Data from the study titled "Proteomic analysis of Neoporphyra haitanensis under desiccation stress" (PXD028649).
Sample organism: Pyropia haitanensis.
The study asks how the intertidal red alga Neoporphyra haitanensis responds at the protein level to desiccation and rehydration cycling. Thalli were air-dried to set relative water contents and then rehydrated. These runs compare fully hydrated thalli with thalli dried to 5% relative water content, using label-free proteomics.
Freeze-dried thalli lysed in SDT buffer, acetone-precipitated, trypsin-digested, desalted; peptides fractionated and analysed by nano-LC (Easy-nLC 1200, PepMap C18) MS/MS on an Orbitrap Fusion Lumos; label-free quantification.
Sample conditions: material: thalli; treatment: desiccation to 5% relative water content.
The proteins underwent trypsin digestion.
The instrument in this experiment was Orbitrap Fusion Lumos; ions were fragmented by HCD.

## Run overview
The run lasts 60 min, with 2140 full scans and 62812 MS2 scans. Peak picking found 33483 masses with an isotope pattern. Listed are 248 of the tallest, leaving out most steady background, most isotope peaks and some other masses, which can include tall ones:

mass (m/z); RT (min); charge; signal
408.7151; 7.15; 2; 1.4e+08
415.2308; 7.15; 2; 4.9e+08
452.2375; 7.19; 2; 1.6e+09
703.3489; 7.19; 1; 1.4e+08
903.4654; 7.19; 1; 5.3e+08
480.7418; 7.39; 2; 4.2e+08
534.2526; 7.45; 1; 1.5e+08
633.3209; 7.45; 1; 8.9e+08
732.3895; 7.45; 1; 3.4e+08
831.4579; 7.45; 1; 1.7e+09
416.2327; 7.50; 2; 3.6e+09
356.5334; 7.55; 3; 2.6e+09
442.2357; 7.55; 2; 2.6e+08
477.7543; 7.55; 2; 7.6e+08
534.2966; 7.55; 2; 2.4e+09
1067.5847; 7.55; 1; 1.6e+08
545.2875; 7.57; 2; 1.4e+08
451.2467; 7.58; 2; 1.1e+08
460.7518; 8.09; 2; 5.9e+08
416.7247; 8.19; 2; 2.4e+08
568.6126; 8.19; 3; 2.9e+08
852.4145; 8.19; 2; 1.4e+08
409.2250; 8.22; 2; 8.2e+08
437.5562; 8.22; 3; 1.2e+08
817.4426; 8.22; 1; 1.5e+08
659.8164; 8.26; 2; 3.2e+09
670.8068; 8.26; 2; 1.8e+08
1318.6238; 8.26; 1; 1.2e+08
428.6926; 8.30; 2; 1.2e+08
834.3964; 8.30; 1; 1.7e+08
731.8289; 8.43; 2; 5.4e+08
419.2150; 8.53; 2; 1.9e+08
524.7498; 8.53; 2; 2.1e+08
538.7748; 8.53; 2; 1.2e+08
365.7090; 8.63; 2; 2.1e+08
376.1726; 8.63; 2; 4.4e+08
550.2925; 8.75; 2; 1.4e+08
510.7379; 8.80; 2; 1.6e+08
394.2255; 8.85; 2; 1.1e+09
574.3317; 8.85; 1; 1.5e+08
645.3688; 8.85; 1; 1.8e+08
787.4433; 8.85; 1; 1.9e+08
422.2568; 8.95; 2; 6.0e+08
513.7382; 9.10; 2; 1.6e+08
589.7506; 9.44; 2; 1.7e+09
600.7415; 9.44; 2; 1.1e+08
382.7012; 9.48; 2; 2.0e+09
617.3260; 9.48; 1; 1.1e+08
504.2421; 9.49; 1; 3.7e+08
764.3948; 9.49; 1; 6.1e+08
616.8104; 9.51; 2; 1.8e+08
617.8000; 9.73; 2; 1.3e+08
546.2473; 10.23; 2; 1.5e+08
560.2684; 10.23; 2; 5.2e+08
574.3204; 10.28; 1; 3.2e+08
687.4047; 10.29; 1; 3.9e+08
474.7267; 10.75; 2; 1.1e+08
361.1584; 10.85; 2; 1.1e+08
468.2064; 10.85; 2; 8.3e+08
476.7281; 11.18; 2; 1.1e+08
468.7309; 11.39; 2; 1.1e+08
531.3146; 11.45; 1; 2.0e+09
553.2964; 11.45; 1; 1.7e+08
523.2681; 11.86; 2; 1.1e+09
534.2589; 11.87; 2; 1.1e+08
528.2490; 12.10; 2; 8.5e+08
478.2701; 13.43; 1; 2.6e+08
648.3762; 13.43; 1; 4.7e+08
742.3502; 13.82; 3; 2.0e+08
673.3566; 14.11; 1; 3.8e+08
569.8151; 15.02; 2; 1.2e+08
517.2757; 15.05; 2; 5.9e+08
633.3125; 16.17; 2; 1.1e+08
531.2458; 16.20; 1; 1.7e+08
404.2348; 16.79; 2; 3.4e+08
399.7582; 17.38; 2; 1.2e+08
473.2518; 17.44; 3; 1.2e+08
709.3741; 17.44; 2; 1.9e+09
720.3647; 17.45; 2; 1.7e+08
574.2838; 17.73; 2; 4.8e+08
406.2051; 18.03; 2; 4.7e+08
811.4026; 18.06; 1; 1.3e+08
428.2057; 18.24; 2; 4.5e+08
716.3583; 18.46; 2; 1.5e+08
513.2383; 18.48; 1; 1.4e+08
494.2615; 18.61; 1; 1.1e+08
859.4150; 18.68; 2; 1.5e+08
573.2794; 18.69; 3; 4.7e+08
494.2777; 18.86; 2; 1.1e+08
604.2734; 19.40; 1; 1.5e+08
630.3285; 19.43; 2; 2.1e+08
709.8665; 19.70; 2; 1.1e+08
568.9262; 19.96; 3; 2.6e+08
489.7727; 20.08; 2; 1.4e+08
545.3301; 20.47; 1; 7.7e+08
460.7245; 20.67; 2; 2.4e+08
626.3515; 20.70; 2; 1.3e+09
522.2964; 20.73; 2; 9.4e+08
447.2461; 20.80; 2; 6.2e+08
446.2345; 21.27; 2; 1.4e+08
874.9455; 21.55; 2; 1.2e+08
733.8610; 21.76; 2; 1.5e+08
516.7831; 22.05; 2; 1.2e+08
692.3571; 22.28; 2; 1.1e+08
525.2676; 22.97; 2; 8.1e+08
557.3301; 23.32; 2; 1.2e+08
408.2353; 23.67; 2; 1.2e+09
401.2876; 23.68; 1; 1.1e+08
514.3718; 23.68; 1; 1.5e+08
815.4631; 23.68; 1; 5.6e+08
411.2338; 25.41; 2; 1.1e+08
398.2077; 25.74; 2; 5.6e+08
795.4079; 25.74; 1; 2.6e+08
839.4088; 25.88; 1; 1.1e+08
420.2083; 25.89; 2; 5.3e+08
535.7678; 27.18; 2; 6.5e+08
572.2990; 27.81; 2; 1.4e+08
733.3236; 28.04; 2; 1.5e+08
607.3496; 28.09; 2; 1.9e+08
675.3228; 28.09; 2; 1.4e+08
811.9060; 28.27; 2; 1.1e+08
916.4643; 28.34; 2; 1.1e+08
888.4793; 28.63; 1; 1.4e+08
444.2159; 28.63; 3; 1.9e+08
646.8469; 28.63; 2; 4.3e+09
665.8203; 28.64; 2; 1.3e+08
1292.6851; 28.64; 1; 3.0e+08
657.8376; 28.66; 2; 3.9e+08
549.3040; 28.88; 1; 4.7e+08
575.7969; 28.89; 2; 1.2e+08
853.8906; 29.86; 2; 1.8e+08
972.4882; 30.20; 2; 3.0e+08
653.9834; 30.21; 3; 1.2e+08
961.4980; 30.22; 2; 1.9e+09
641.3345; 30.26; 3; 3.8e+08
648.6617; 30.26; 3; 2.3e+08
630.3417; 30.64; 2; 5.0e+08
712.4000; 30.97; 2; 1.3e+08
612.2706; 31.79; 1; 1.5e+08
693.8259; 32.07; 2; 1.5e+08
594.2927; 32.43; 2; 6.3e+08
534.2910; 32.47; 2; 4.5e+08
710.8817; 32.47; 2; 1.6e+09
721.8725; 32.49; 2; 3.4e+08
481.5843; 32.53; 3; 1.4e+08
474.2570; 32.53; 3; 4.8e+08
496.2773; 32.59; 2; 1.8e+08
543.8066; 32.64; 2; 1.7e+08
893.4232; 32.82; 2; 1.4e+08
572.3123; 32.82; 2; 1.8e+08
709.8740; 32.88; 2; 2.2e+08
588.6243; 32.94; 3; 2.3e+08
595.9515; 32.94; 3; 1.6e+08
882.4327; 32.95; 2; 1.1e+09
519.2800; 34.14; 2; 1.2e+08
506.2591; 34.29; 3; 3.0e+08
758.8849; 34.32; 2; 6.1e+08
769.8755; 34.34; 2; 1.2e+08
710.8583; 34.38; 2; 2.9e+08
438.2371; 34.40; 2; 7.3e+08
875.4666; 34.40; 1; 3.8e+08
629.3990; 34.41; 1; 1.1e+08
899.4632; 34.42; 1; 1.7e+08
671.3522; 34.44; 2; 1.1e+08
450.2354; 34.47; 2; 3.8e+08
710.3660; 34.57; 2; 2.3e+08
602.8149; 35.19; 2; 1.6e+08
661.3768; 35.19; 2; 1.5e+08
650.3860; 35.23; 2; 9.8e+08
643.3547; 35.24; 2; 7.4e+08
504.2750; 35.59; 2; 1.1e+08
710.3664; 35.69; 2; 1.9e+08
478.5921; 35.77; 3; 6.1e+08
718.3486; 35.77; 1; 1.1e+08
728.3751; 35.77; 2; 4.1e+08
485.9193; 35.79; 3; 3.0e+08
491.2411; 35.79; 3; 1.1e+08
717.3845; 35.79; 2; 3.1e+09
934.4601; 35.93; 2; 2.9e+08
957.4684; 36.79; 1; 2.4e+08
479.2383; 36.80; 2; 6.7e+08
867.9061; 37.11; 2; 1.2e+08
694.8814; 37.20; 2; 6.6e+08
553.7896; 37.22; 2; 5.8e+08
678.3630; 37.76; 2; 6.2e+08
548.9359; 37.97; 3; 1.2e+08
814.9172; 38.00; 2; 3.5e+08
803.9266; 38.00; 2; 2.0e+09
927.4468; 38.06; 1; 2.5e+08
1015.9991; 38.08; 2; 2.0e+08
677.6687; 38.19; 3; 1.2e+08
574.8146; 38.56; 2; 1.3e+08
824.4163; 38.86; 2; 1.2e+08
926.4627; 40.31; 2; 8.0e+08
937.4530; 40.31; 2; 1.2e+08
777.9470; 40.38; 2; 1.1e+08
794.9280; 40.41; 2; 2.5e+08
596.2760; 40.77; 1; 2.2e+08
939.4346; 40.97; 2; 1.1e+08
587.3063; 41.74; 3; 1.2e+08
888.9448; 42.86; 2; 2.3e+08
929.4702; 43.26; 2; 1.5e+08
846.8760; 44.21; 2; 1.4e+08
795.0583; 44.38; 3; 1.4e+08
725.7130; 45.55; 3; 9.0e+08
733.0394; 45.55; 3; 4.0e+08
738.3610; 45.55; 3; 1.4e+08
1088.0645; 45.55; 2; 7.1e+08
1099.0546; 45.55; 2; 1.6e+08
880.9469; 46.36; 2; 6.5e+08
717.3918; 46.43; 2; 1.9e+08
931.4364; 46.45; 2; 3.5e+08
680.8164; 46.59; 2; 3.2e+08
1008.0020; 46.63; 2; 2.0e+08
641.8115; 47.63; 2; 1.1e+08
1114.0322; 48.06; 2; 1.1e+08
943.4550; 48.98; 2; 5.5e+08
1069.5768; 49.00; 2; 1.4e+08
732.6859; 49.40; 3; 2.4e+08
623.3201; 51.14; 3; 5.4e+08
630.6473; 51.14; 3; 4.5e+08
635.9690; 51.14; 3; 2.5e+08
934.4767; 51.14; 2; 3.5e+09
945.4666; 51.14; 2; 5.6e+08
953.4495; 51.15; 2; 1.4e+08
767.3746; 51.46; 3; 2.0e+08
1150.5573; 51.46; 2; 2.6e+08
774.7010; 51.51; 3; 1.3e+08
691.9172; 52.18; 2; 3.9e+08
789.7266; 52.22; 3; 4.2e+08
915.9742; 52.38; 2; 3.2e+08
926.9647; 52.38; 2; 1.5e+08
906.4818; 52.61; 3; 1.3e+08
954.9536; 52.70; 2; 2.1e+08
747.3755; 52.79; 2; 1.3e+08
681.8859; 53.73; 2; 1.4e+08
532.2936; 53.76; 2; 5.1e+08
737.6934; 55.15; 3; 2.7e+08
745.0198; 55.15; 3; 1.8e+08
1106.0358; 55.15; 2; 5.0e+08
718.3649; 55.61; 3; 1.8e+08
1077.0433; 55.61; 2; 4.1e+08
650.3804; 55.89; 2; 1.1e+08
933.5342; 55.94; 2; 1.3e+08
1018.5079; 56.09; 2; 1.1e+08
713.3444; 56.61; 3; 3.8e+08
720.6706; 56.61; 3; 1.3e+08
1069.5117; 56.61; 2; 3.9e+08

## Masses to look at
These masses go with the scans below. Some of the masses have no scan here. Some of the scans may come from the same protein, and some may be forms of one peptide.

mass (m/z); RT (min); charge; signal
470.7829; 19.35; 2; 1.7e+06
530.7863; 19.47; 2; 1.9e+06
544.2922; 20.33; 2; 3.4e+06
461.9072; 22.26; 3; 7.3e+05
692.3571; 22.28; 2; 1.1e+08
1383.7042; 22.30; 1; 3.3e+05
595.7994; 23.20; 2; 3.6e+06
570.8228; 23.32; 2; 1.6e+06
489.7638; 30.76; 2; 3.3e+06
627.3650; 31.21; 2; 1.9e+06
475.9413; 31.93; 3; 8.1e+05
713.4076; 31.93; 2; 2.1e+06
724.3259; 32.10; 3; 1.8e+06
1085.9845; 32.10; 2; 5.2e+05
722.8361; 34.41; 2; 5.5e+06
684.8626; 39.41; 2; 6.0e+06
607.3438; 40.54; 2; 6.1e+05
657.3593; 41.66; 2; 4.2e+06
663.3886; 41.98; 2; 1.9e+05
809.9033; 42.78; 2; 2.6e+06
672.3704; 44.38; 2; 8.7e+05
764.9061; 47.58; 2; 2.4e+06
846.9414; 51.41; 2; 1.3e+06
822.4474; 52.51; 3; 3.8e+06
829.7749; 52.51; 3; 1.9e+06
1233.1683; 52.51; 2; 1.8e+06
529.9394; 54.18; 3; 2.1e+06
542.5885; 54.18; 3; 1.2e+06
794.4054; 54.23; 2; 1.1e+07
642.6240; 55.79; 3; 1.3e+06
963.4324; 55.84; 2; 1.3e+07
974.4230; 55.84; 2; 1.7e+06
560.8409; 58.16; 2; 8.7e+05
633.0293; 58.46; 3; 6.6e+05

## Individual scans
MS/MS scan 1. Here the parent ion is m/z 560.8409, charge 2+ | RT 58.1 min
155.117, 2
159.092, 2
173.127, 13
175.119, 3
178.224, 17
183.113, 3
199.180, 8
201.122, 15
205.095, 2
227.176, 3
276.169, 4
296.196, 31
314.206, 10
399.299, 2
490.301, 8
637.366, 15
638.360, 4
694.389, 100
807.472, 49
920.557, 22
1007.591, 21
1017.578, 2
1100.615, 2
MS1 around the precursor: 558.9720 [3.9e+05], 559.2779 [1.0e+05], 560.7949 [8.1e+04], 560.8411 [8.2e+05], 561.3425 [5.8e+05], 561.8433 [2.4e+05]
Peptide call: LSLLGFTLTR
How sure: very high, 99%
Other candidates: n/a
From: Lipoxygenase (lox, J7JU42, Pyropia haitanensis)
Fragment ions: 173.127: a2+; 175.119: y1+; 183.113: b2-H2O+; 199.180: internal LL-CO; 201.122: b2+; 205.095: internal GF; 227.176: internal LL; 276.169: y2+; 296.196: b3-H2O+; 314.206: b3+; 490.301: y4+; 637.366: y5+; 694.389: y6+; 807.472: y7+; 920.557: y8+; 1007.591: y9+

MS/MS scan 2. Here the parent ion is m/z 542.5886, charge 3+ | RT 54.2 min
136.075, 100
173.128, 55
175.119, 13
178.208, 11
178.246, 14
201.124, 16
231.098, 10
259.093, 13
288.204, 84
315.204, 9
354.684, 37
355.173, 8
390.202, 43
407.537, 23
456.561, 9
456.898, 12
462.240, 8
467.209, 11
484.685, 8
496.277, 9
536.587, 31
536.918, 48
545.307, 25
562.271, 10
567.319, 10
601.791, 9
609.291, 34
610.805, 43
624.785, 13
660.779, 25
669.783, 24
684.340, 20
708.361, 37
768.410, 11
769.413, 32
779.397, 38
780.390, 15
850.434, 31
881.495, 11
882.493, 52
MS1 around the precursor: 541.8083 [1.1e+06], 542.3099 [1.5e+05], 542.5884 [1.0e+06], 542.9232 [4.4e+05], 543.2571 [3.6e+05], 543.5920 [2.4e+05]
Peptide call: EEFPAEVGALAADLR, carrying a calcium ion in place of two protons (+37.947 Da) at an undetermined site
How sure: low, 40%
Other candidates: n/a
From: Lipoxygenase (lox, J7JU42, Pyropia haitanensis), if the peptide is right
Fragment ions: 175.119: y1+; 231.098: a2+; 259.093: b2+; 288.204: y2+; 407.537: y12+++; 456.561: y13+++; 456.898: y13+++ M+1; 536.587: prec-H2O+++; 536.918: prec-NH3+++; 545.307: y5+; 562.271: y11++; 601.791: y12-H2O++; 610.805: y12++; 684.340: y13++; 769.413: y8-NH3+

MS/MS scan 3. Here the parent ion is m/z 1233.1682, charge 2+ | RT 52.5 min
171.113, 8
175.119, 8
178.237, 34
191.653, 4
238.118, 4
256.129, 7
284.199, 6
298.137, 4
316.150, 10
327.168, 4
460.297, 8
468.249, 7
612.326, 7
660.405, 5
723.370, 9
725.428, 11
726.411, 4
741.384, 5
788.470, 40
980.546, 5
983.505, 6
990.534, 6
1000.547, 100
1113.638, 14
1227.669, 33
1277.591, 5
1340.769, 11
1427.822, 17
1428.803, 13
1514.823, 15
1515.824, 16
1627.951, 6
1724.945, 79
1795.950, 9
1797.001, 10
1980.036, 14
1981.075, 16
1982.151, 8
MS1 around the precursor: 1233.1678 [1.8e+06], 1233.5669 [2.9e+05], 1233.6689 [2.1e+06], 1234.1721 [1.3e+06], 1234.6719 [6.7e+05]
Peptide call: AVLSDPSAPLSSINIPDGATVSVVR
How sure: very high, 99%
Other candidates: n/a
From: Uncharacterized protein (I4F81_008869, A0ACC3C8T5, Pyropia yezoensis)
Fragment ions: 171.113: b2+; 175.119: y1+; 238.118: internal PSA-H2O; 256.129: internal PSA; 284.199: b3+; 316.150: internal LSD; 468.249: b5-H2O+; 660.405: y6+; 723.370: b8-H2O+; 741.384: b8+; 788.470: y8+; 983.505: y10-NH3+; 990.534: y20++; 1000.547: y10+; 1113.638: y11+; 1227.669: y12+; 1340.769: y13+; 1514.823: y15+; 1515.824: y15+ M+1; 1724.945: y17+

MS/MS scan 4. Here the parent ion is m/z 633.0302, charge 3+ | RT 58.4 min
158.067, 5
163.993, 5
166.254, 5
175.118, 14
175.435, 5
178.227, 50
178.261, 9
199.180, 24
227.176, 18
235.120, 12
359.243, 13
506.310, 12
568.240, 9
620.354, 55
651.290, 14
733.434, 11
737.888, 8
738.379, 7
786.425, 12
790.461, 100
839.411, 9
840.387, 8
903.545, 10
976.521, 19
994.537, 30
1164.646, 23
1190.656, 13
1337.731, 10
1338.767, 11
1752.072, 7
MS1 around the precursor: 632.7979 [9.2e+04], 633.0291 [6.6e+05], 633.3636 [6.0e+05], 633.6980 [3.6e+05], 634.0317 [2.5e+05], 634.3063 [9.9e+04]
Peptide call: LLVPHFADTIGINFLAR
How sure: very high, 99%
Other candidates: n/a
From: Lipoxygenase (lox, J7JU42, Pyropia haitanensis)
Fragment ions: 175.118: y1+; 199.180: a2+; 227.176: b2+; 235.120: internal PH; 359.243: y3+; 506.310: y4+; 620.354: y5+; 733.434: y6+; 737.888: y13++; 786.425: y14++; 790.461: y7+; 903.545: y8+; 976.521: b9-H2O+; 994.537: b9+; 1164.646: b11+; 1190.656: y11+; 1337.731: y12+

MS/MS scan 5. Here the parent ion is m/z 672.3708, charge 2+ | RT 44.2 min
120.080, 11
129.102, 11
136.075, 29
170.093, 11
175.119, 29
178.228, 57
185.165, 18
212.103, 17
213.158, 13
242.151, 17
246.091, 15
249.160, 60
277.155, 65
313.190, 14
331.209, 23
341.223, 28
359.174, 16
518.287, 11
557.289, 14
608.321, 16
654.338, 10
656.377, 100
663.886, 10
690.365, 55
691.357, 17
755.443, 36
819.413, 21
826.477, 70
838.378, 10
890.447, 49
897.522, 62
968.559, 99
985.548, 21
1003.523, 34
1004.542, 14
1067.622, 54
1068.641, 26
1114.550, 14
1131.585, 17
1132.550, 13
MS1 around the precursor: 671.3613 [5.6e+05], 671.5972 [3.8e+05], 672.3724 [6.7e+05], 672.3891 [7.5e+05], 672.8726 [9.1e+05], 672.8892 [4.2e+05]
Peptide call: VIQLAEPFDGVR
How sure: very high, 99%
Other candidates: n/a
From: Uncharacterized protein (I4F81_012173, A0ACC3CHC2, Pyropia yezoensis)
Fragment ions: 120.080: immonium F; 175.119: y1+; 185.165: a2+; 213.158: b2+; 313.190: internal QLA; 331.209: y3+; 341.223: b3+; 557.289: y10-H2O++; 690.365: y6+; 819.413: y7+; 890.447: y8+; 1003.523: y9+; 1114.550: y10-NH3+; 1131.585: y10+

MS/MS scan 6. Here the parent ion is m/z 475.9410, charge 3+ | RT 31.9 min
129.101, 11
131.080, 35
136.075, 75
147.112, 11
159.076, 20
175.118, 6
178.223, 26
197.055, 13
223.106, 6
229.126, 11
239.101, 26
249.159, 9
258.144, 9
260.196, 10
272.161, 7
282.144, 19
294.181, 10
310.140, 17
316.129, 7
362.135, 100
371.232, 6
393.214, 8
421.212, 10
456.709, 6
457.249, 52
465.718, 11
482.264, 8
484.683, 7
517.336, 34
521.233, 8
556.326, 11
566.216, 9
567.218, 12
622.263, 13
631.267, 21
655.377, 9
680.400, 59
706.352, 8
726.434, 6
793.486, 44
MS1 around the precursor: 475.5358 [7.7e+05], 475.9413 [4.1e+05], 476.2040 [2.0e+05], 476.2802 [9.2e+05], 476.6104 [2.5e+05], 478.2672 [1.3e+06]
Peptide call: EVVTAVTAVVPANR
How sure: high, 90%
Other candidates: n/a
From: Uncharacterized protein (I4F81_003338, A0ACC3BSN6, Pyropia yezoensis)
Fragment ions: 175.118: y1+; 229.126: y4++; 457.249: y4+; 482.264: b5-H2O+; 556.326: y5+; 655.377: y6+; 726.434: y7+

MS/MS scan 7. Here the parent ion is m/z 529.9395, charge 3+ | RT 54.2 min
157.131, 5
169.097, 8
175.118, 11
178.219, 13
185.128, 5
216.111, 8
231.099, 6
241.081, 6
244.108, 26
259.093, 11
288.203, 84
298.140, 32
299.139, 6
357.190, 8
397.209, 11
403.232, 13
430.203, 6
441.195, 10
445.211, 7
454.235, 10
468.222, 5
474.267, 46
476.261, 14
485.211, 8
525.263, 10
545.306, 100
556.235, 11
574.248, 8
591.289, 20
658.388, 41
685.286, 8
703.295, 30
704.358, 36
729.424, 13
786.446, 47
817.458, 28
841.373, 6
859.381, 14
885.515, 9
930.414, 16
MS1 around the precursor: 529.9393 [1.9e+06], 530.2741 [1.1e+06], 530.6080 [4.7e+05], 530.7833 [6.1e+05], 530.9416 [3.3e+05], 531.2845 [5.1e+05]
Peptide call: EEFPAEVGALAADLR
How sure: very high, 99%
Other candidates: n/a
From: Lipoxygenase (lox, J7JU42, Pyropia haitanensis)
Fragment ions: 169.097: internal PA; 175.118: y1+; 185.128: internal AL; 231.099: a2+; 241.081: b2-H2O+; 259.093: b2+; 288.203: y2+; 298.140: internal PAE; 397.209: internal PAEV; 403.232: y3+; 445.211: internal EFPA; 474.267: y4+; 485.211: b4-H2O+; 525.263: internal PAEVGA; 545.306: y5+; 556.235: b5-H2O+; 574.248: b5+; 658.388: y6+; 685.286: b6-H2O+; 703.295: b6+; 729.424: y7+; 786.446: y8+; 841.373: b8-H2O+; 859.381: b8+; 885.515: y9+; 930.414: b9+
Probable co-eluting peptide: GWLLDGFPR (2+, m/z 530.78): 244.108: b2+; 357.190: b3+; 476.261: y4+; 591.289: y5+; 817.458: y7+

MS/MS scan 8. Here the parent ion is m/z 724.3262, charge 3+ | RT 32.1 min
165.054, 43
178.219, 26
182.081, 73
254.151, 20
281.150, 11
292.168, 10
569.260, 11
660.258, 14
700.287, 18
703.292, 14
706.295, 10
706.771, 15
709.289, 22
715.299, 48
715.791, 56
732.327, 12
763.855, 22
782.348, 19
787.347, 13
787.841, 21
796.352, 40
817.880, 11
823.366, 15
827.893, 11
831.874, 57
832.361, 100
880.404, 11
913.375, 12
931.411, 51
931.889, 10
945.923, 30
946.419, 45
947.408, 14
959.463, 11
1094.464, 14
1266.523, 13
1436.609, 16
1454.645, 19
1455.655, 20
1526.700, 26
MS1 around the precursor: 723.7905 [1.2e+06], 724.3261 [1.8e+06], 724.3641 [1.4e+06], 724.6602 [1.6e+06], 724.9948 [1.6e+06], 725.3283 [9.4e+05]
Peptide call: KGDGTEDEVYTASTHAPMVY
How sure: very high, 99%
Other candidates: n/a
From: Lipoxygenase (lox, J7JU42, Pyropia haitanensis)
Fragment ions: 182.081: y1+; 281.150: y2+; 703.292: b7+; 787.347: b15-H2O++; 787.841: b15-NH3++; 796.352: b15++; 823.366: b16-NH3++; 831.874: b16++; 880.404: b17++; 913.375: b9-H2O+; 931.411: b9+; 945.923: b18++; 946.419: b18++ M+1; 1094.464: b10+; 1266.523: b12+; 1436.609: b14-H2O+; 1454.645: b14+; 1455.655: b14+ M+1

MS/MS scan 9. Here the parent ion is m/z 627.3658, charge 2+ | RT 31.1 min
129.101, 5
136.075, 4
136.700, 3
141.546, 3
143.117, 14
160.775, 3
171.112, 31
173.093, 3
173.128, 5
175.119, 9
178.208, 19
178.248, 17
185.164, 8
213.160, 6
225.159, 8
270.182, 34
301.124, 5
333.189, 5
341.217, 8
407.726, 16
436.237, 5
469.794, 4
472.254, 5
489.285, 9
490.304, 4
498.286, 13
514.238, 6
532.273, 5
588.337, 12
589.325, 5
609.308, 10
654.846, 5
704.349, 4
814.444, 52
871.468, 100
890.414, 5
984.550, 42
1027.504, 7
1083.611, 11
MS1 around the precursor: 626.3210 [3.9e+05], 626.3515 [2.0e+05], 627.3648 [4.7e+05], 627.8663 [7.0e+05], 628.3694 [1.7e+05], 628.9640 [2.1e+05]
Peptide call: AVVLGPEVGVGTR
How sure: very high, 99%
Other candidates: n/a
From: Uncharacterized protein (I4F81_009400, A0ACC3C9Y0, Pyropia yezoensis)
Fragment ions: 143.117: a2+; 171.112: b2+; 175.119: y1+; 185.164: internal VL-CO; 213.160: internal VL; 270.182: b3+; 333.189: y3+; 407.726: y8++; 436.237: y9++; 472.254: y5-NH3+; 489.285: y5+; 814.444: y8+; 871.468: y9+; 984.550: y10+; 1083.611: y11+

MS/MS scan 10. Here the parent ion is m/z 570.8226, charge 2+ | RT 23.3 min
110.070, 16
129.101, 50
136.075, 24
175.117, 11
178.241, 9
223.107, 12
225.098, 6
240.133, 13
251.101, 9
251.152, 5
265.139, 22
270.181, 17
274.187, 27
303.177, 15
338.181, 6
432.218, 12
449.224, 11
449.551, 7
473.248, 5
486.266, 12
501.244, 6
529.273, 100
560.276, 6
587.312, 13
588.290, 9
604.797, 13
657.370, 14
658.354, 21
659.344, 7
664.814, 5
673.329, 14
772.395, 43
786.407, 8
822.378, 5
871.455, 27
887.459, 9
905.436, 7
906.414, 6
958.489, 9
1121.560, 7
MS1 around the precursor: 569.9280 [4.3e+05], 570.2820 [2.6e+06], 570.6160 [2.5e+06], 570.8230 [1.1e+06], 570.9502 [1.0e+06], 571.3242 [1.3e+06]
Peptide call: LGVVNATPDVR
How sure: very high, 99%
Other candidates: n/a
From: Uncharacterized protein (I4F81_004635, A0ACC3BWH4, Pyropia yezoensis)
Fragment ions: 175.117: y1+; 270.181: b3+; 274.187: y2+; 486.266: y4+; 587.312: y5+; 658.354: y6+; 772.395: y7+; 871.455: y8+
Probable co-eluting peptide: YSLHSYATEKPEGAR (3+, m/z 570.28): 251.101: b2+; 303.177: y3+; 432.218: y4+; 501.244: b4+; 529.273: y5+; 657.370: y6+; 786.407: y7+; 822.378: b7+; 887.459: y8+; 958.489: y9+; 1121.560: y10+

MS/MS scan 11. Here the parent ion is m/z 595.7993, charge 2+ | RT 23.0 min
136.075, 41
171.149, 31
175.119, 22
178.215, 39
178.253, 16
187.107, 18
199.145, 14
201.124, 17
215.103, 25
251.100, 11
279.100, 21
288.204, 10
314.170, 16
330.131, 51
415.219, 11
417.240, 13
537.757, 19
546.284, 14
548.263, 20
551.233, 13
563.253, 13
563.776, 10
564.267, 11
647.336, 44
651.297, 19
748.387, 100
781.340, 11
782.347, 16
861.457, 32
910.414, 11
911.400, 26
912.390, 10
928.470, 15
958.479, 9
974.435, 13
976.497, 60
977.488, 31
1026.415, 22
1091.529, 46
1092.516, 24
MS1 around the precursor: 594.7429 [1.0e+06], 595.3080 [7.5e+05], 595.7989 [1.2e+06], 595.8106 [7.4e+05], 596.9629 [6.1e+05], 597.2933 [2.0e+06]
Peptide call: VDDLTTEELR
How sure: very high, 99%
Other candidates: n/a
From: Uncharacterized protein (I4F81_009400, A0ACC3C9Y0, Pyropia yezoensis)
Fragment ions: 175.119: y1+; 187.107: a2+; 215.103: b2+; 288.204: y2+; 330.131: b3+; 417.240: y3+; 537.757: y9-NH3++; 546.284: y4+; 647.336: y5+; 748.387: y6+; 861.457: y7+; 958.479: y8-H2O+; 976.497: y8+; 1091.529: y9+

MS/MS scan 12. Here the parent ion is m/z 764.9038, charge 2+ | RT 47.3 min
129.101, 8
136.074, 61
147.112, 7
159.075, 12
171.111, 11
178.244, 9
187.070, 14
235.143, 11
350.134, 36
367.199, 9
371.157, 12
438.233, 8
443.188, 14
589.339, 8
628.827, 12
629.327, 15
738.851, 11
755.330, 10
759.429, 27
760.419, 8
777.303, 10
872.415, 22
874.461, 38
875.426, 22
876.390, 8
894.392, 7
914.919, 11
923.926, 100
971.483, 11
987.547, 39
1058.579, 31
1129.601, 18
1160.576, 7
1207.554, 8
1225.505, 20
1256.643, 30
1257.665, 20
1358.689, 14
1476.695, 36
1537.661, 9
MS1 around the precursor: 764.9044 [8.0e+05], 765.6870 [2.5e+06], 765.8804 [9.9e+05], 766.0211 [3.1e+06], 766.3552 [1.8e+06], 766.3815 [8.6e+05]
Peptide call: VAGGDAALDGLEATLR
How sure: high, 90%
Other candidates: n/a
From: Uncharacterized protein (I4F81_002492, A0ACC3BPR2, Pyropia yezoensis)
Fragment ions: 171.111: b2+; 589.339: y5+; 759.429: y7+; 874.461: y8+; 987.547: y9+; 1058.579: y10+; 1129.601: y11+; 1358.689: y14+

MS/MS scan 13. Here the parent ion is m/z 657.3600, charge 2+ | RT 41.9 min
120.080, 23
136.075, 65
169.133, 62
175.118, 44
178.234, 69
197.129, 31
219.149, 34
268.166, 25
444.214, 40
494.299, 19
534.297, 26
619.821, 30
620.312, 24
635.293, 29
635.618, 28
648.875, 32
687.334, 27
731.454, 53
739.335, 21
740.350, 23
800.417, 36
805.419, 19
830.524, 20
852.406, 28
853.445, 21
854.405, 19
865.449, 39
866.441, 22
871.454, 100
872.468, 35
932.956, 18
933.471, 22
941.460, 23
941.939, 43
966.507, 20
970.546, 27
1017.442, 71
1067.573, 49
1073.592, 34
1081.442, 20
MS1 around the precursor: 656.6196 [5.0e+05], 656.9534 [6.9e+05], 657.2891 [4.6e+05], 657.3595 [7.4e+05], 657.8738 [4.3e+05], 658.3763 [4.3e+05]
Peptide call: VFPVALDVDNPK
How sure: high, 90%
Other candidates: n/a
From: Magnesium-protoporphyrin IX monomethyl ester [oxidative] cyclase (acsF, Q1XDK9, Pyropia yezoensis)
Fragment ions: 120.080: immonium F; 219.149: a2+; 268.166: internal PVA; 534.297: y10++; 687.334: y6+; 800.417: y7+; 853.445: y8-H2O+; 871.454: y8+; 1067.573: y10+

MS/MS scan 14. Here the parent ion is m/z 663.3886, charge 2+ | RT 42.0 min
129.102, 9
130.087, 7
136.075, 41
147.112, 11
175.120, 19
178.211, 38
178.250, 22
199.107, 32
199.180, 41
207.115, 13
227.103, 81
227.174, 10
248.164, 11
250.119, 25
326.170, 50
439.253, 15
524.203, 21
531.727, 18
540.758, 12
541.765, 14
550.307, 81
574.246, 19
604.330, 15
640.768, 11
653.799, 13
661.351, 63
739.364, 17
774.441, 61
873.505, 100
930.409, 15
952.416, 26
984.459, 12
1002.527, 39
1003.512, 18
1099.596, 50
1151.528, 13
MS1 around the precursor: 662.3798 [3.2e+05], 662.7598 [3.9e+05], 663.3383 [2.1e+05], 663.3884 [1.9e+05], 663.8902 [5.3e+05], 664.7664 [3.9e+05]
Peptide call: LIPEVIGNEITK
How sure: very high, 99%
Other candidates: n/a
From: Uncharacterized protein (I4F81_004530, A0ACC3BW64, Pyropia yezoensis)
Fragment ions: 129.102: y1-H2O+; 130.087: y1-NH3+; 147.112: y1+; 199.107: internal PE-CO; 199.180: a2+; 227.103: internal PE; 227.174: b2+; 248.164: y2+; 326.170: internal PEV; 439.253: internal IPEV; 550.307: y10++; 604.330: y5+; 661.351: y6+; 774.441: y7+; 873.505: y8+; 1002.527: y9+; 1099.596: y10+

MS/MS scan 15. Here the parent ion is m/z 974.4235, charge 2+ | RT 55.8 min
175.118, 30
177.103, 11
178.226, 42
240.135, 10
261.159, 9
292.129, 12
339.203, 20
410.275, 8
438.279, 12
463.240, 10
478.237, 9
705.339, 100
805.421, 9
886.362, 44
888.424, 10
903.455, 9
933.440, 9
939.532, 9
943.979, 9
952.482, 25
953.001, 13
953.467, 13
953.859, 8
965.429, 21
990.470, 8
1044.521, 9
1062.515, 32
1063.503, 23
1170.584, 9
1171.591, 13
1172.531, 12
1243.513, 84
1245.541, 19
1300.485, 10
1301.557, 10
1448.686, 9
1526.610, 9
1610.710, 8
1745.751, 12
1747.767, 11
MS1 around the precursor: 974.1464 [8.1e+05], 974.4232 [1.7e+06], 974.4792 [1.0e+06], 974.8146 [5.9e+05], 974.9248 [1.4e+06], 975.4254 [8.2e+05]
Peptide call: none found

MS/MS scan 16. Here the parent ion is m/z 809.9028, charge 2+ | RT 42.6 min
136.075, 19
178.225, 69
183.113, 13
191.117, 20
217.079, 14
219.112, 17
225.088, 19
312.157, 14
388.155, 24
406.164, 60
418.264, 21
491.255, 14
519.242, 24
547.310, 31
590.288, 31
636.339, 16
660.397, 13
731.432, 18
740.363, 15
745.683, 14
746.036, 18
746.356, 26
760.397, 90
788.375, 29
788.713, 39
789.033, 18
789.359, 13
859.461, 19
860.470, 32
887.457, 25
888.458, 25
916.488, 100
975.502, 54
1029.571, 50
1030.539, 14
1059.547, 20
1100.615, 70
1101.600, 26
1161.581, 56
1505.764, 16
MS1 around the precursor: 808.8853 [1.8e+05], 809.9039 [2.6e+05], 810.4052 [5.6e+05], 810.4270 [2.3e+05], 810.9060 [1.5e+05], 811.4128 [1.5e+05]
Peptide call: ISEQWDEAIETGIK
How sure: very high, 99%
Other candidates: n/a
From: Uncharacterized protein (I4F81_000029, A0ACC3BHQ9, Pyropia yezoensis)
Fragment ions: 183.113: b2-H2O+; 312.157: b3-H2O+; 418.264: y4+; 547.310: y5+; 660.397: y6+; 731.432: y7+; 860.470: y8+; 975.502: y9+; 1161.581: y10+

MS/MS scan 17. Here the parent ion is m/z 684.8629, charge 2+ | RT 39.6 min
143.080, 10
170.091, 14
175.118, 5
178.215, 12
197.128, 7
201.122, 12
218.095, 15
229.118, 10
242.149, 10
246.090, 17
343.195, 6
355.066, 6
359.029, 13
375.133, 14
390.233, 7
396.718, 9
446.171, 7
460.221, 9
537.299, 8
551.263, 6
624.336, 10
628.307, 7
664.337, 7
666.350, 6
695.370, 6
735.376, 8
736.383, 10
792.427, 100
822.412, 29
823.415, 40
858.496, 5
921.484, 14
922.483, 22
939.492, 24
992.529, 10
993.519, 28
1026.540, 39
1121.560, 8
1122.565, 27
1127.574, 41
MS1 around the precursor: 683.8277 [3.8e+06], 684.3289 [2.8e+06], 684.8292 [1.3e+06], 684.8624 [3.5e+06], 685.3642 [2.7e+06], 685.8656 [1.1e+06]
Peptide call: AAVTSFPASFGSVK
How sure: very high, 99%
Other candidates: n/a
From: Lipoxygenase (lox, J7JU42, Pyropia haitanensis)
Fragment ions: 143.080: b2+; 201.122: internal VT; 242.149: b3+; 343.195: b4+; 390.233: y4+; 396.718: y8++; 460.221: internal PASFG; 537.299: y5+; 624.336: y6+; 695.370: y7+; 792.427: y8+; 921.484: y9-H2O+; 922.483: y9-NH3+; 939.492: y9+; 1026.540: y10+; 1127.574: y11+

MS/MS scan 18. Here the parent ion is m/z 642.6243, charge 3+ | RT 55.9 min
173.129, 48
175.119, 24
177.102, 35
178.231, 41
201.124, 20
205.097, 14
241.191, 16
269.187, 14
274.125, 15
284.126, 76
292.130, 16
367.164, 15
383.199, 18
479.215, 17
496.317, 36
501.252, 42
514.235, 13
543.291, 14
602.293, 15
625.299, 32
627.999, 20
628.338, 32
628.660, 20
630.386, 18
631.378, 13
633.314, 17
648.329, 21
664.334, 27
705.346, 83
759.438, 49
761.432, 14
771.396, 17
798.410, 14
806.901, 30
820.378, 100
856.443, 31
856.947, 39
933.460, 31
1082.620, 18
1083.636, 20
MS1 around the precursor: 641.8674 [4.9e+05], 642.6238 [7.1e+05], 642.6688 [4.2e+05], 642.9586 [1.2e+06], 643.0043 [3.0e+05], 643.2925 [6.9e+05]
Peptide call: GFSLSGAEDELDGFYYR
How sure: high, 90%
Other candidates: n/a
From: Lipoxygenase (lox, J7JU42, Pyropia haitanensis)
Fragment ions: 175.119: y1+; 177.102: a2+; 205.097: b2+; 274.125: b3-H2O+; 292.130: b3+; 501.252: y3+; 602.293: b7-H2O+; 648.329: y4+; 705.346: y5+; 820.378: y6+; 933.460: y7+

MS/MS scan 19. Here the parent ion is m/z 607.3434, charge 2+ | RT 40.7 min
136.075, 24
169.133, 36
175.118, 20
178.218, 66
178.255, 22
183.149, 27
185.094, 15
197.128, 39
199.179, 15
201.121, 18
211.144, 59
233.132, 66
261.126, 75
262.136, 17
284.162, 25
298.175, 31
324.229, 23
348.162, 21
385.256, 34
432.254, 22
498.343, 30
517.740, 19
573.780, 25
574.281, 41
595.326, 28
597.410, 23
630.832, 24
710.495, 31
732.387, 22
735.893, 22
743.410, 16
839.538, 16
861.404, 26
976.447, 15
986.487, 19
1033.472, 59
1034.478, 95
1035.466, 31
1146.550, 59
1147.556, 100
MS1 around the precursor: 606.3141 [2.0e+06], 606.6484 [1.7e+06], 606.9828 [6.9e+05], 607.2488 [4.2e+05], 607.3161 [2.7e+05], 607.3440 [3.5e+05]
Peptide call: no confident match

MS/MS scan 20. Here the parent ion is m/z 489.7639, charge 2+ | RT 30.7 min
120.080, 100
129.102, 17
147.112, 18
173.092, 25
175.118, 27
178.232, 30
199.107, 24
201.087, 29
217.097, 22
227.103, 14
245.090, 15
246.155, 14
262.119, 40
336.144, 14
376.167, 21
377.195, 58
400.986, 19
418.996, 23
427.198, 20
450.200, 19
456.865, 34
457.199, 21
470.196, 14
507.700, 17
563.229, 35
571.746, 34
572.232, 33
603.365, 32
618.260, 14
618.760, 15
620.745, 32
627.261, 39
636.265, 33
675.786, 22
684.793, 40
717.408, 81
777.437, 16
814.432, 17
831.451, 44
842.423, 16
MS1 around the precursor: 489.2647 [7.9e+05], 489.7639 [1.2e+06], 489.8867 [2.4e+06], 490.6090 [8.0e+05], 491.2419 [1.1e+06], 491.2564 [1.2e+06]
Peptide call: FNNLIMAR
How sure: very high, 99%
Other candidates: n/a
From: Uncharacterized protein (I4F81_009400, A0ACC3C9Y0, Pyropia yezoensis)
Fragment ions: 120.080: immonium F; 175.118: y1+; 245.090: b2-NH3+; 246.155: y2+; 262.119: b2+; 376.167: b3+; 377.195: y3+; 603.365: y5+; 717.408: y6+; 814.432: y7-NH3+; 831.451: y7+

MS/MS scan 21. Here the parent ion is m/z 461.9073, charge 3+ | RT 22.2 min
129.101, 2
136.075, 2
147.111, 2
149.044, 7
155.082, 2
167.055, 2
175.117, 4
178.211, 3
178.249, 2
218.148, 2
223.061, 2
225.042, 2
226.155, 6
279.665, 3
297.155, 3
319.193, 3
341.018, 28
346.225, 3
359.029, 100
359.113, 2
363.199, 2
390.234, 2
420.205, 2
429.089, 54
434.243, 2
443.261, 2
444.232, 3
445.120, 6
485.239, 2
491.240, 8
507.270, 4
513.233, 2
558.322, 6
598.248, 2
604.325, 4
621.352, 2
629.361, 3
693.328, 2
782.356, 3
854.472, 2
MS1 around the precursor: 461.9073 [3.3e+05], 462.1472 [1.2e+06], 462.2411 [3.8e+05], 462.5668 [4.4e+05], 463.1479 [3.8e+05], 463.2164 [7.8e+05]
Peptide call: GGGLNMPQAPAATAK
How sure: high, 90%
Other candidates: n/a
From: Uncharacterized protein (I4F81_010423, A0ACC3CD66, Pyropia yezoensis)
Fragment ions: 129.101: y1-H2O+; 147.111: y1+; 218.148: y2+; 279.665: y6++; 319.193: y3+; 390.234: y4+; 443.261: y5-H2O+; 558.322: y6+; 629.361: y7+; 854.472: y9+

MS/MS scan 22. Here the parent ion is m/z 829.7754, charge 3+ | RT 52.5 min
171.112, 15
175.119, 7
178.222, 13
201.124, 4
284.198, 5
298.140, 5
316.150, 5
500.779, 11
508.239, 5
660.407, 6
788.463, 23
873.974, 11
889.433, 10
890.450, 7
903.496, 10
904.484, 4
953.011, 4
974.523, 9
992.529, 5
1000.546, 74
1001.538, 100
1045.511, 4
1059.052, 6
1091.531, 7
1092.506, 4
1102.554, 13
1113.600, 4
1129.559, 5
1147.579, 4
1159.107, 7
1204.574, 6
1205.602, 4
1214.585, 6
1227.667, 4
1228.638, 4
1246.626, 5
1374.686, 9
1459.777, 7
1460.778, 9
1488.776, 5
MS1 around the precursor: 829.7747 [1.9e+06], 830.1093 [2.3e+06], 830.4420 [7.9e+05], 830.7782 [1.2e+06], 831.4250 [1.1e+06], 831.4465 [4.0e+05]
Peptide call: no peptide assigned

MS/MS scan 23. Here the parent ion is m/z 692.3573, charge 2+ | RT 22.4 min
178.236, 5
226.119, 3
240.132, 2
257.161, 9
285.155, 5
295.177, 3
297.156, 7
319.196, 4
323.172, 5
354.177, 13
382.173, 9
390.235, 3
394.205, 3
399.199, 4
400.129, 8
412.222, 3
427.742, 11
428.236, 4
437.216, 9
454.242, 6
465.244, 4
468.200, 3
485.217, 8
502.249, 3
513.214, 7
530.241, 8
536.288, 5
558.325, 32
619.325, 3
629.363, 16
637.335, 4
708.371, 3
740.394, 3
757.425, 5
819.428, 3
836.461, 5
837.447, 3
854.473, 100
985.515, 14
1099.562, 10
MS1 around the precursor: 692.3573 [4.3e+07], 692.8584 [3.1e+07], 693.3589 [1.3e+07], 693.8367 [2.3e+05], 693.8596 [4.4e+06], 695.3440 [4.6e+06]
The same neutral mass as scan 21, in a different charge state and at about the same time. Recurring here: scan 21's y3+, y4+, y6+, y7+ and y9+.
Peptide call: GGGLNMPQAPAATAK
How sure: very high, 99%
Other candidates: n/a
From: Uncharacterized protein (I4F81_010423, A0ACC3CD66, Pyropia yezoensis)
Fragment ions: 226.119: internal PQ; 240.132: internal APA; 257.161: a4+; 285.155: b4+; 297.156: internal PQA; 319.196: y3+; 382.173: b5-NH3+; 390.235: y4+; 399.199: b5+; 412.222: internal PAATA; 427.742: y9++; 465.244: internal PQAPA; 502.249: a6+; 513.214: b6-NH3+; 530.241: b6+; 536.288: internal PQAPAA; 558.325: y6+; 629.363: y7+; 740.394: y8-NH3+; 757.425: y8+; 836.461: y9-H2O+; 837.447: y9-NH3+; 854.473: y9+; 985.515: y10+; 1099.562: y11+

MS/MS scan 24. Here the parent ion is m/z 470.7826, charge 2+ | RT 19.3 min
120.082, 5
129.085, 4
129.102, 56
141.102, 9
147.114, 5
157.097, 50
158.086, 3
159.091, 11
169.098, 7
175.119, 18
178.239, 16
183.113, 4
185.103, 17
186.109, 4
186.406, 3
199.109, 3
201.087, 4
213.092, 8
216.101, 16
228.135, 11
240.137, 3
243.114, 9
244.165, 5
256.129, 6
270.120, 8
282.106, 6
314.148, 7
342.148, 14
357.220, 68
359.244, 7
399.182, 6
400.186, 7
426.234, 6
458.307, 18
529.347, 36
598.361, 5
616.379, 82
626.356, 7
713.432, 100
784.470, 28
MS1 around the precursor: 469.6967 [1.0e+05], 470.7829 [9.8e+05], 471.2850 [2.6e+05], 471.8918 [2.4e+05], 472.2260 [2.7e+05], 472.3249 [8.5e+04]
Peptide call: GVAPSAVAIR
How sure: very high, 99%
Other candidates: n/a
From: Uncharacterized protein (I4F81_003338, A0ACC3BSN6, Pyropia yezoensis)
Fragment ions: 129.102: a2+; 141.102: internal AP-CO; 157.097: b2+; 169.098: internal AP; 175.119: y1+; 228.135: b3+; 256.129: internal APS; 357.220: y7++; 359.244: y3+; 426.234: internal PSAVA; 458.307: y4+; 529.347: y5+; 598.361: y6-H2O+; 616.379: y6+; 713.432: y7+; 784.470: y8+

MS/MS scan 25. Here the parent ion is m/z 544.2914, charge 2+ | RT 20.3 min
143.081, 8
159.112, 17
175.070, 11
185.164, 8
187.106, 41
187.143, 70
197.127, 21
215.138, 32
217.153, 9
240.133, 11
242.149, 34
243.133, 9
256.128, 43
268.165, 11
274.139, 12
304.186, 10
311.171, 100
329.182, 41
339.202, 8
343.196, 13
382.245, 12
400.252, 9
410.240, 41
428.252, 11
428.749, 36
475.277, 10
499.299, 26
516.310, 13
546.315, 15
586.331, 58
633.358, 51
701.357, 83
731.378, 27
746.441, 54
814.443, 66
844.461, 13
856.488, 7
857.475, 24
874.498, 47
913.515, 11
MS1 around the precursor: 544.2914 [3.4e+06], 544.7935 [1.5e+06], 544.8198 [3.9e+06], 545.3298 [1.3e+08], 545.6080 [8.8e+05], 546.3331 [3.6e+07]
Peptide call: SSVLDSPVGAR
How sure: very high, 99%
Other candidates: n/a
From: Lipoxygenase (lox, J7JU42, Pyropia haitanensis)
Fragment ions: 175.070: b2+; 256.128: b3-H2O+; 274.139: b3+; 499.299: y5+; 586.331: y6+; 701.357: y7+; 814.443: y8+; 913.515: y9+

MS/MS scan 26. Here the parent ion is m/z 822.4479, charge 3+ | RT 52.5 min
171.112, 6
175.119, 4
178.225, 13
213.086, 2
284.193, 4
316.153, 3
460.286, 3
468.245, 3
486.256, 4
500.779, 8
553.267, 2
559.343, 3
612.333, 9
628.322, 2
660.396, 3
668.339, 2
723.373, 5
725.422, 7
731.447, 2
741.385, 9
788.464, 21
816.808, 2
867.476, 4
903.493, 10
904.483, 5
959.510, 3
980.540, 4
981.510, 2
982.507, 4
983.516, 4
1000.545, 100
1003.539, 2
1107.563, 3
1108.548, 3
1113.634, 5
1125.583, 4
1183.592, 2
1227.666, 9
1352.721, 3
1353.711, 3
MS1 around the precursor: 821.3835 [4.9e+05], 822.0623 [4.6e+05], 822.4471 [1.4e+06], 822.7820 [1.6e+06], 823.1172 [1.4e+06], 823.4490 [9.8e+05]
Same neutral mass as scan 3, at another charge and at about the same time. The peaks in common include scan 3's b3+, b8+, y1+, y6+, y8+, y10+, y11+ and y12+.
Peptide call: AVLSDPSAPLSSINIPDGATVSVVR
How sure: very high, 99%
Other candidates: n/a
From: Uncharacterized protein (I4F81_008869, A0ACC3C8T5, Pyropia yezoensis)
Fragment ions: 171.112: b2+; 175.119: y1+; 213.086: internal DP; 284.193: b3+; 316.153: internal LSD; 460.286: y4+; 468.245: b5-H2O+; 486.256: b5+; 500.779: y10++; 612.333: internal PLSSIN; 660.396: y6+; 723.373: b8-H2O+; 731.447: y7+; 741.385: b8+; 788.464: y8+; 903.493: y9+; 983.516: y10-NH3+; 1000.545: y10+; 1107.563: b12-H2O+; 1113.634: y11+; 1125.583: b12+; 1227.666: y12+; 1352.721: b14+

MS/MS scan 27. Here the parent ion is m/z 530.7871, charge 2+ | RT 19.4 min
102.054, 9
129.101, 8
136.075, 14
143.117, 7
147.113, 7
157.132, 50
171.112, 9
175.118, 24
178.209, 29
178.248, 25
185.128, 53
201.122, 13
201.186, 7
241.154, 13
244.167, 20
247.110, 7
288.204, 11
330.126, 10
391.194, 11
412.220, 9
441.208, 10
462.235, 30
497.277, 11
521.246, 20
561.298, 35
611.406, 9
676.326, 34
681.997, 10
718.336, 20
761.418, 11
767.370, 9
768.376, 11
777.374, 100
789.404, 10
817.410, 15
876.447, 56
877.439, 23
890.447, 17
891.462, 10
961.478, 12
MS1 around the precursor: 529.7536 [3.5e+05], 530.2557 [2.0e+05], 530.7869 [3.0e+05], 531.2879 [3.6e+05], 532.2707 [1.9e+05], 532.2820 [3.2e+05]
Peptide call: ALVTDVASER
How sure: very high, 99%
Other candidates: n/a
From: Uncharacterized protein (I4F81_002943, A0ACC3BQW4, Pyropia yezoensis)
Fragment ions: 102.054: immonium E; 143.117: internal VA-CO; 157.132: a2+; 171.112: internal VA; 175.118: y1+; 185.128: b2+; 201.122: internal VT; 391.194: y3+; 462.235: y4+; 561.298: y5+; 676.326: y6+; 777.374: y7+; 876.447: y8+

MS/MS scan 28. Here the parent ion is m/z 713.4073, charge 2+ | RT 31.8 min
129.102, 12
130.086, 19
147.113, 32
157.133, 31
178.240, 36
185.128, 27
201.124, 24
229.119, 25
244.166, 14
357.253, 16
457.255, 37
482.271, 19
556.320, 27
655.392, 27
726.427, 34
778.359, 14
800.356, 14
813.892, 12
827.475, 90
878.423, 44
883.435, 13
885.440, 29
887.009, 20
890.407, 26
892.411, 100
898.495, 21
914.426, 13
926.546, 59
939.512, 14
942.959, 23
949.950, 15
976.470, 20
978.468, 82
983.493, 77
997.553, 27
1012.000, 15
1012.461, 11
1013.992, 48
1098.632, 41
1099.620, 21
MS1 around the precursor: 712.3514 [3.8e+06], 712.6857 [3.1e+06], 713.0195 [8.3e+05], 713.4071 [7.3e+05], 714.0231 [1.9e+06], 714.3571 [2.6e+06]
The same neutral mass as scan 6, at another charge and at about the same time. The peaks in common include scan 6's y4+, y5+, y6+ and y7+.
Peptide call: EVVTAVTAVVPANR
How sure: very high, 99%
Other candidates: n/a
From: Uncharacterized protein (I4F81_003338, A0ACC3BSN6, Pyropia yezoensis)
Fragment ions: 201.124: a2+; 229.119: b2+; 457.255: y4+; 556.320: y5+; 655.392: y6+; 726.427: y7+; 827.475: y8+; 926.546: y9+; 1098.632: y11+

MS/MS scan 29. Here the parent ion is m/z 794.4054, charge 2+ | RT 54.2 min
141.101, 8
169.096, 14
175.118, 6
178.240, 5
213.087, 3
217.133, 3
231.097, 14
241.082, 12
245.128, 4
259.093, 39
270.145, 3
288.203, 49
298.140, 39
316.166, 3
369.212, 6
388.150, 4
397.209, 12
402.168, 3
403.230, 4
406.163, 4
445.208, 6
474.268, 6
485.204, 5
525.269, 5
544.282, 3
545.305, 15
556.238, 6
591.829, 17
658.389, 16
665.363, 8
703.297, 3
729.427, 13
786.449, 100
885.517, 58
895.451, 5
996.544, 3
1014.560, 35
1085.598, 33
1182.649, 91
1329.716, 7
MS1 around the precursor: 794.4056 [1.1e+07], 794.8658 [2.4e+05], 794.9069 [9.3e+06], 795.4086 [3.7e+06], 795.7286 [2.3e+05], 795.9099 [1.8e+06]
The same neutral mass as scan 7, at another charge and at about the same time. Recurring here: that scan's y2+, y3+, y4+, y5+, y6+, y7+, y8+ and y9+.
Peptide call: EEFPAEVGALAADLR
How sure: very high, 99%
Other candidates: n/a
From: Lipoxygenase (lox, J7JU42, Pyropia haitanensis)
Fragment ions: 141.101: internal PA-CO; 169.096: internal PA; 175.118: y1+; 217.133: internal FP-CO; 231.097: a2+; 241.082: b2-H2O+; 245.128: internal FP; 259.093: b2+; 288.203: y2+; 298.140: internal PAE; 316.166: internal FPA; 388.150: b3-H2O+; 397.209: internal PAEV; 403.230: y3+; 406.163: b3+; 445.208: internal EFPA; 474.268: y4+; 485.204: b4-H2O+; 525.269: internal PAEVGA; 545.305: y5+; 556.238: b5-H2O+; 591.829: y12++; 658.389: y6+; 665.363: y13++; 703.297: b6+; 729.427: y7+; 786.449: y8+; 885.517: y9+; 996.544: y10-H2O+; 1014.560: y10+; 1085.598: y11+; 1182.649: y12+; 1329.716: y13+

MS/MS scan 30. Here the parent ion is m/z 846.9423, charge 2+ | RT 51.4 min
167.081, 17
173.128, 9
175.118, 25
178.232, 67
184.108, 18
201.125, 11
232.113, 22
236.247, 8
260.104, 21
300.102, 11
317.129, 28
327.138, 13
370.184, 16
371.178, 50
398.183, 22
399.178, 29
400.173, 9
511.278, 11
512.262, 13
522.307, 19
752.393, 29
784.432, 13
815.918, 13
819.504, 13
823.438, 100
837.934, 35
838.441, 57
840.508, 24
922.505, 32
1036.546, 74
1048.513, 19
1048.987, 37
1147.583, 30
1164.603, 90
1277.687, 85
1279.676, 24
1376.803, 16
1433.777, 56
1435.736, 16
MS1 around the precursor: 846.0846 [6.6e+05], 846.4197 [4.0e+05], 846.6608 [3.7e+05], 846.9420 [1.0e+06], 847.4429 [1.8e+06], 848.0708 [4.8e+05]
Peptide call: QMGVLQNVATEYLAR
How sure: very high, 99%
Other candidates: n/a
From: Uncharacterized protein (I4F81_008869, A0ACC3C8T5, Pyropia yezoensis)
Fragment ions: 175.118: y1+; 232.113: a2+; 260.104: b2+; 300.102: b3-NH3+; 317.129: b3+; 398.183: b4-H2O+; 399.178: b4-NH3+; 511.278: b5-H2O+; 512.262: b5-NH3+; 522.307: y4+; 752.393: y6+; 823.438: y7+; 837.934: prec-H2O++; 838.441: prec-NH3++; 922.505: y8+; 1036.546: y9+; 1147.583: y10-NH3+; 1164.603: y10+; 1277.687: y11+; 1433.777: y13+

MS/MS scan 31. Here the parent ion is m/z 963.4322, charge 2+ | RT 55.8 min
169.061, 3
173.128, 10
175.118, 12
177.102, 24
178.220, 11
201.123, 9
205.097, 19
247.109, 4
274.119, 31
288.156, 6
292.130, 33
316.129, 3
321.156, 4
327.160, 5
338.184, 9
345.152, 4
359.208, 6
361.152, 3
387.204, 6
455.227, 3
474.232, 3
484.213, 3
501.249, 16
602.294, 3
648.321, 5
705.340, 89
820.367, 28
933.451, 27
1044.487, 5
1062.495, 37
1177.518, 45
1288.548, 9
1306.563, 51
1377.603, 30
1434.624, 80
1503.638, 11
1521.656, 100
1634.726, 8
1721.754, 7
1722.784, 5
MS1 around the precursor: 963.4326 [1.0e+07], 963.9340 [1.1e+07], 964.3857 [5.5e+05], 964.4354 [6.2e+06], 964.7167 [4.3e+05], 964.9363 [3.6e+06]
Same neutral mass as scan 18, in a different charge state and at about the same time. Recurring here: scan 18's b2+, b3+, y1+, y3+, y4+, y5+, y6+ and y7+.
Peptide call: GFSLSGAEDELDGFYYR
How sure: very high, 99%
Other candidates: n/a
From: Lipoxygenase (lox, J7JU42, Pyropia haitanensis)
Fragment ions: 173.128: internal SL-CO; 175.118: y1+; 177.102: a2+; 201.123: internal SL; 205.097: b2+; 274.119: b3-H2O+; 288.156: internal SLS; 292.130: b3+; 321.156: y2-NH3+; 338.184: y2+; 387.204: b4-H2O+; 474.232: b5-H2O+; 501.249: y3+; 602.294: b7-H2O+; 648.321: y4+; 705.340: y5+; 820.367: y6+; 933.451: y7+; 1044.487: y8-H2O+; 1062.495: y8+; 1177.518: y9+; 1288.548: y10-H2O+; 1306.563: y10+; 1377.603: y11+; 1434.624: y12+; 1503.638: y13-H2O+; 1521.656: y13+

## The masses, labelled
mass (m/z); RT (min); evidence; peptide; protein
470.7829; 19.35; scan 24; GVAPSAVAIR; Uncharacterized protein (A0ACC3BSN6)
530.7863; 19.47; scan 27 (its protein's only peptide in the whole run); ALVTDVASER; Uncharacterized protein (A0ACC3BQW4) (rests on one peptide)
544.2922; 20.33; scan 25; SSVLDSPVGAR; lox
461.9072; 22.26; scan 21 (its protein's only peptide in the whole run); GGGLNMPQAPAATAK; Uncharacterized protein (A0ACC3CD66) (rests on one peptide)
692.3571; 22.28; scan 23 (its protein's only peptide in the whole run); GGGLNMPQAPAATAK; Uncharacterized protein (A0ACC3CD66) (rests on one peptide)
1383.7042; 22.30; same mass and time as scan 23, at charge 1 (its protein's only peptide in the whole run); GGGLNMPQAPAATAK; Uncharacterized protein (A0ACC3CD66) (rests on one peptide)
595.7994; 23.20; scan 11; VDDLTTEELR; Uncharacterized protein (A0ACC3C9Y0)
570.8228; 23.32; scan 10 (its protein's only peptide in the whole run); LGVVNATPDVR; Uncharacterized protein (A0ACC3BWH4) (rests on one peptide)
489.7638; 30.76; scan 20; FNNLIMAR; Uncharacterized protein (A0ACC3C9Y0)
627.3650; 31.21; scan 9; AVVLGPEVGVGTR; Uncharacterized protein (A0ACC3C9Y0)
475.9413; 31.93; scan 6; EVVTAVTAVVPANR; Uncharacterized protein (A0ACC3BSN6)
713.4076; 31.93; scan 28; EVVTAVTAVVPANR; Uncharacterized protein (A0ACC3BSN6)
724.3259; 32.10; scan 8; KGDGTEDEVYTASTHAPMVY; lox
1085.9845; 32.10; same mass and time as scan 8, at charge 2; KGDGTEDEVYTASTHAPMVY; lox
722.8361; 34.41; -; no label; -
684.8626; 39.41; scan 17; AAVTSFPASFGSVK; lox
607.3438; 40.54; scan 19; no label; -
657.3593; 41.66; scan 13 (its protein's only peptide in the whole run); VFPVALDVDNPK; acsF (rests on one peptide)
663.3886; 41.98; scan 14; LIPEVIGNEITK; Uncharacterized protein (A0ACC3BW64)
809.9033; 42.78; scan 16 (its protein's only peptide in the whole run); ISEQWDEAIETGIK; Uncharacterized protein (A0ACC3BHQ9) (rests on one peptide)
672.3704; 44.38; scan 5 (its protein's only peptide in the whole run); VIQLAEPFDGVR; Uncharacterized protein (A0ACC3CHC2) (rests on one peptide)
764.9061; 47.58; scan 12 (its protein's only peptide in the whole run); VAGGDAALDGLEATLR; Uncharacterized protein (A0ACC3BPR2) (rests on one peptide)
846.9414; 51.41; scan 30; QMGVLQNVATEYLAR; Uncharacterized protein (A0ACC3C8T5)
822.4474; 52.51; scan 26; AVLSDPSAPLSSINIPDGATVSVVR; Uncharacterized protein (A0ACC3C8T5)
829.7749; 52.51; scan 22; no label; -
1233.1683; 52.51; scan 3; AVLSDPSAPLSSINIPDGATVSVVR; Uncharacterized protein (A0ACC3C8T5)
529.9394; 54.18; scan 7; EEFPAEVGALAADLR; lox
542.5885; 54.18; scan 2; EEFPAEVGALAADLR plus a calcium ion in place of two protons (+37.947 Da), site not determined (only a guess); lox, if the peptide is right
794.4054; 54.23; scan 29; EEFPAEVGALAADLR; lox
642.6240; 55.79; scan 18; GFSLSGAEDELDGFYYR; lox
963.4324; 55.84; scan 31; GFSLSGAEDELDGFYYR; lox
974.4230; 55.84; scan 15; no label; -
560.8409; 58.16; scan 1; LSLLGFTLTR; lox
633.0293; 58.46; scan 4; LLVPHFADTIGINFLAR; lox

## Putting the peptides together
- Scans 1, 4, 7, 8, 17, 18, 25, 29 and 31: 7 peptides of Lipoxygenase (lox, J7JU42, Pyropia haitanensis). These scans cover residues 506-516, 534-563, 611-627, 675-691, 740-753 and 849-863 of its 898 residues. Scan 2 may belong here too.
- Scans 3, 26 and 30: 2 peptides of Uncharacterized protein (I4F81_008869, A0ACC3C8T5, Pyropia yezoensis). These scans cover residues 50-74 and 397-411 of its 576 residues.
- Scans 6, 24 and 28: 2 peptides of Uncharacterized protein (I4F81_003338, A0ACC3BSN6, Pyropia yezoensis). These scans cover residues 242-251 and 338-351 of its 513 residues.
- Scans 9, 11 and 20: 3 peptides of Uncharacterized protein (I4F81_009400, A0ACC3C9Y0, Pyropia yezoensis). These scans cover residues 9-18, 71-83 and 96-103 of its 311 residues.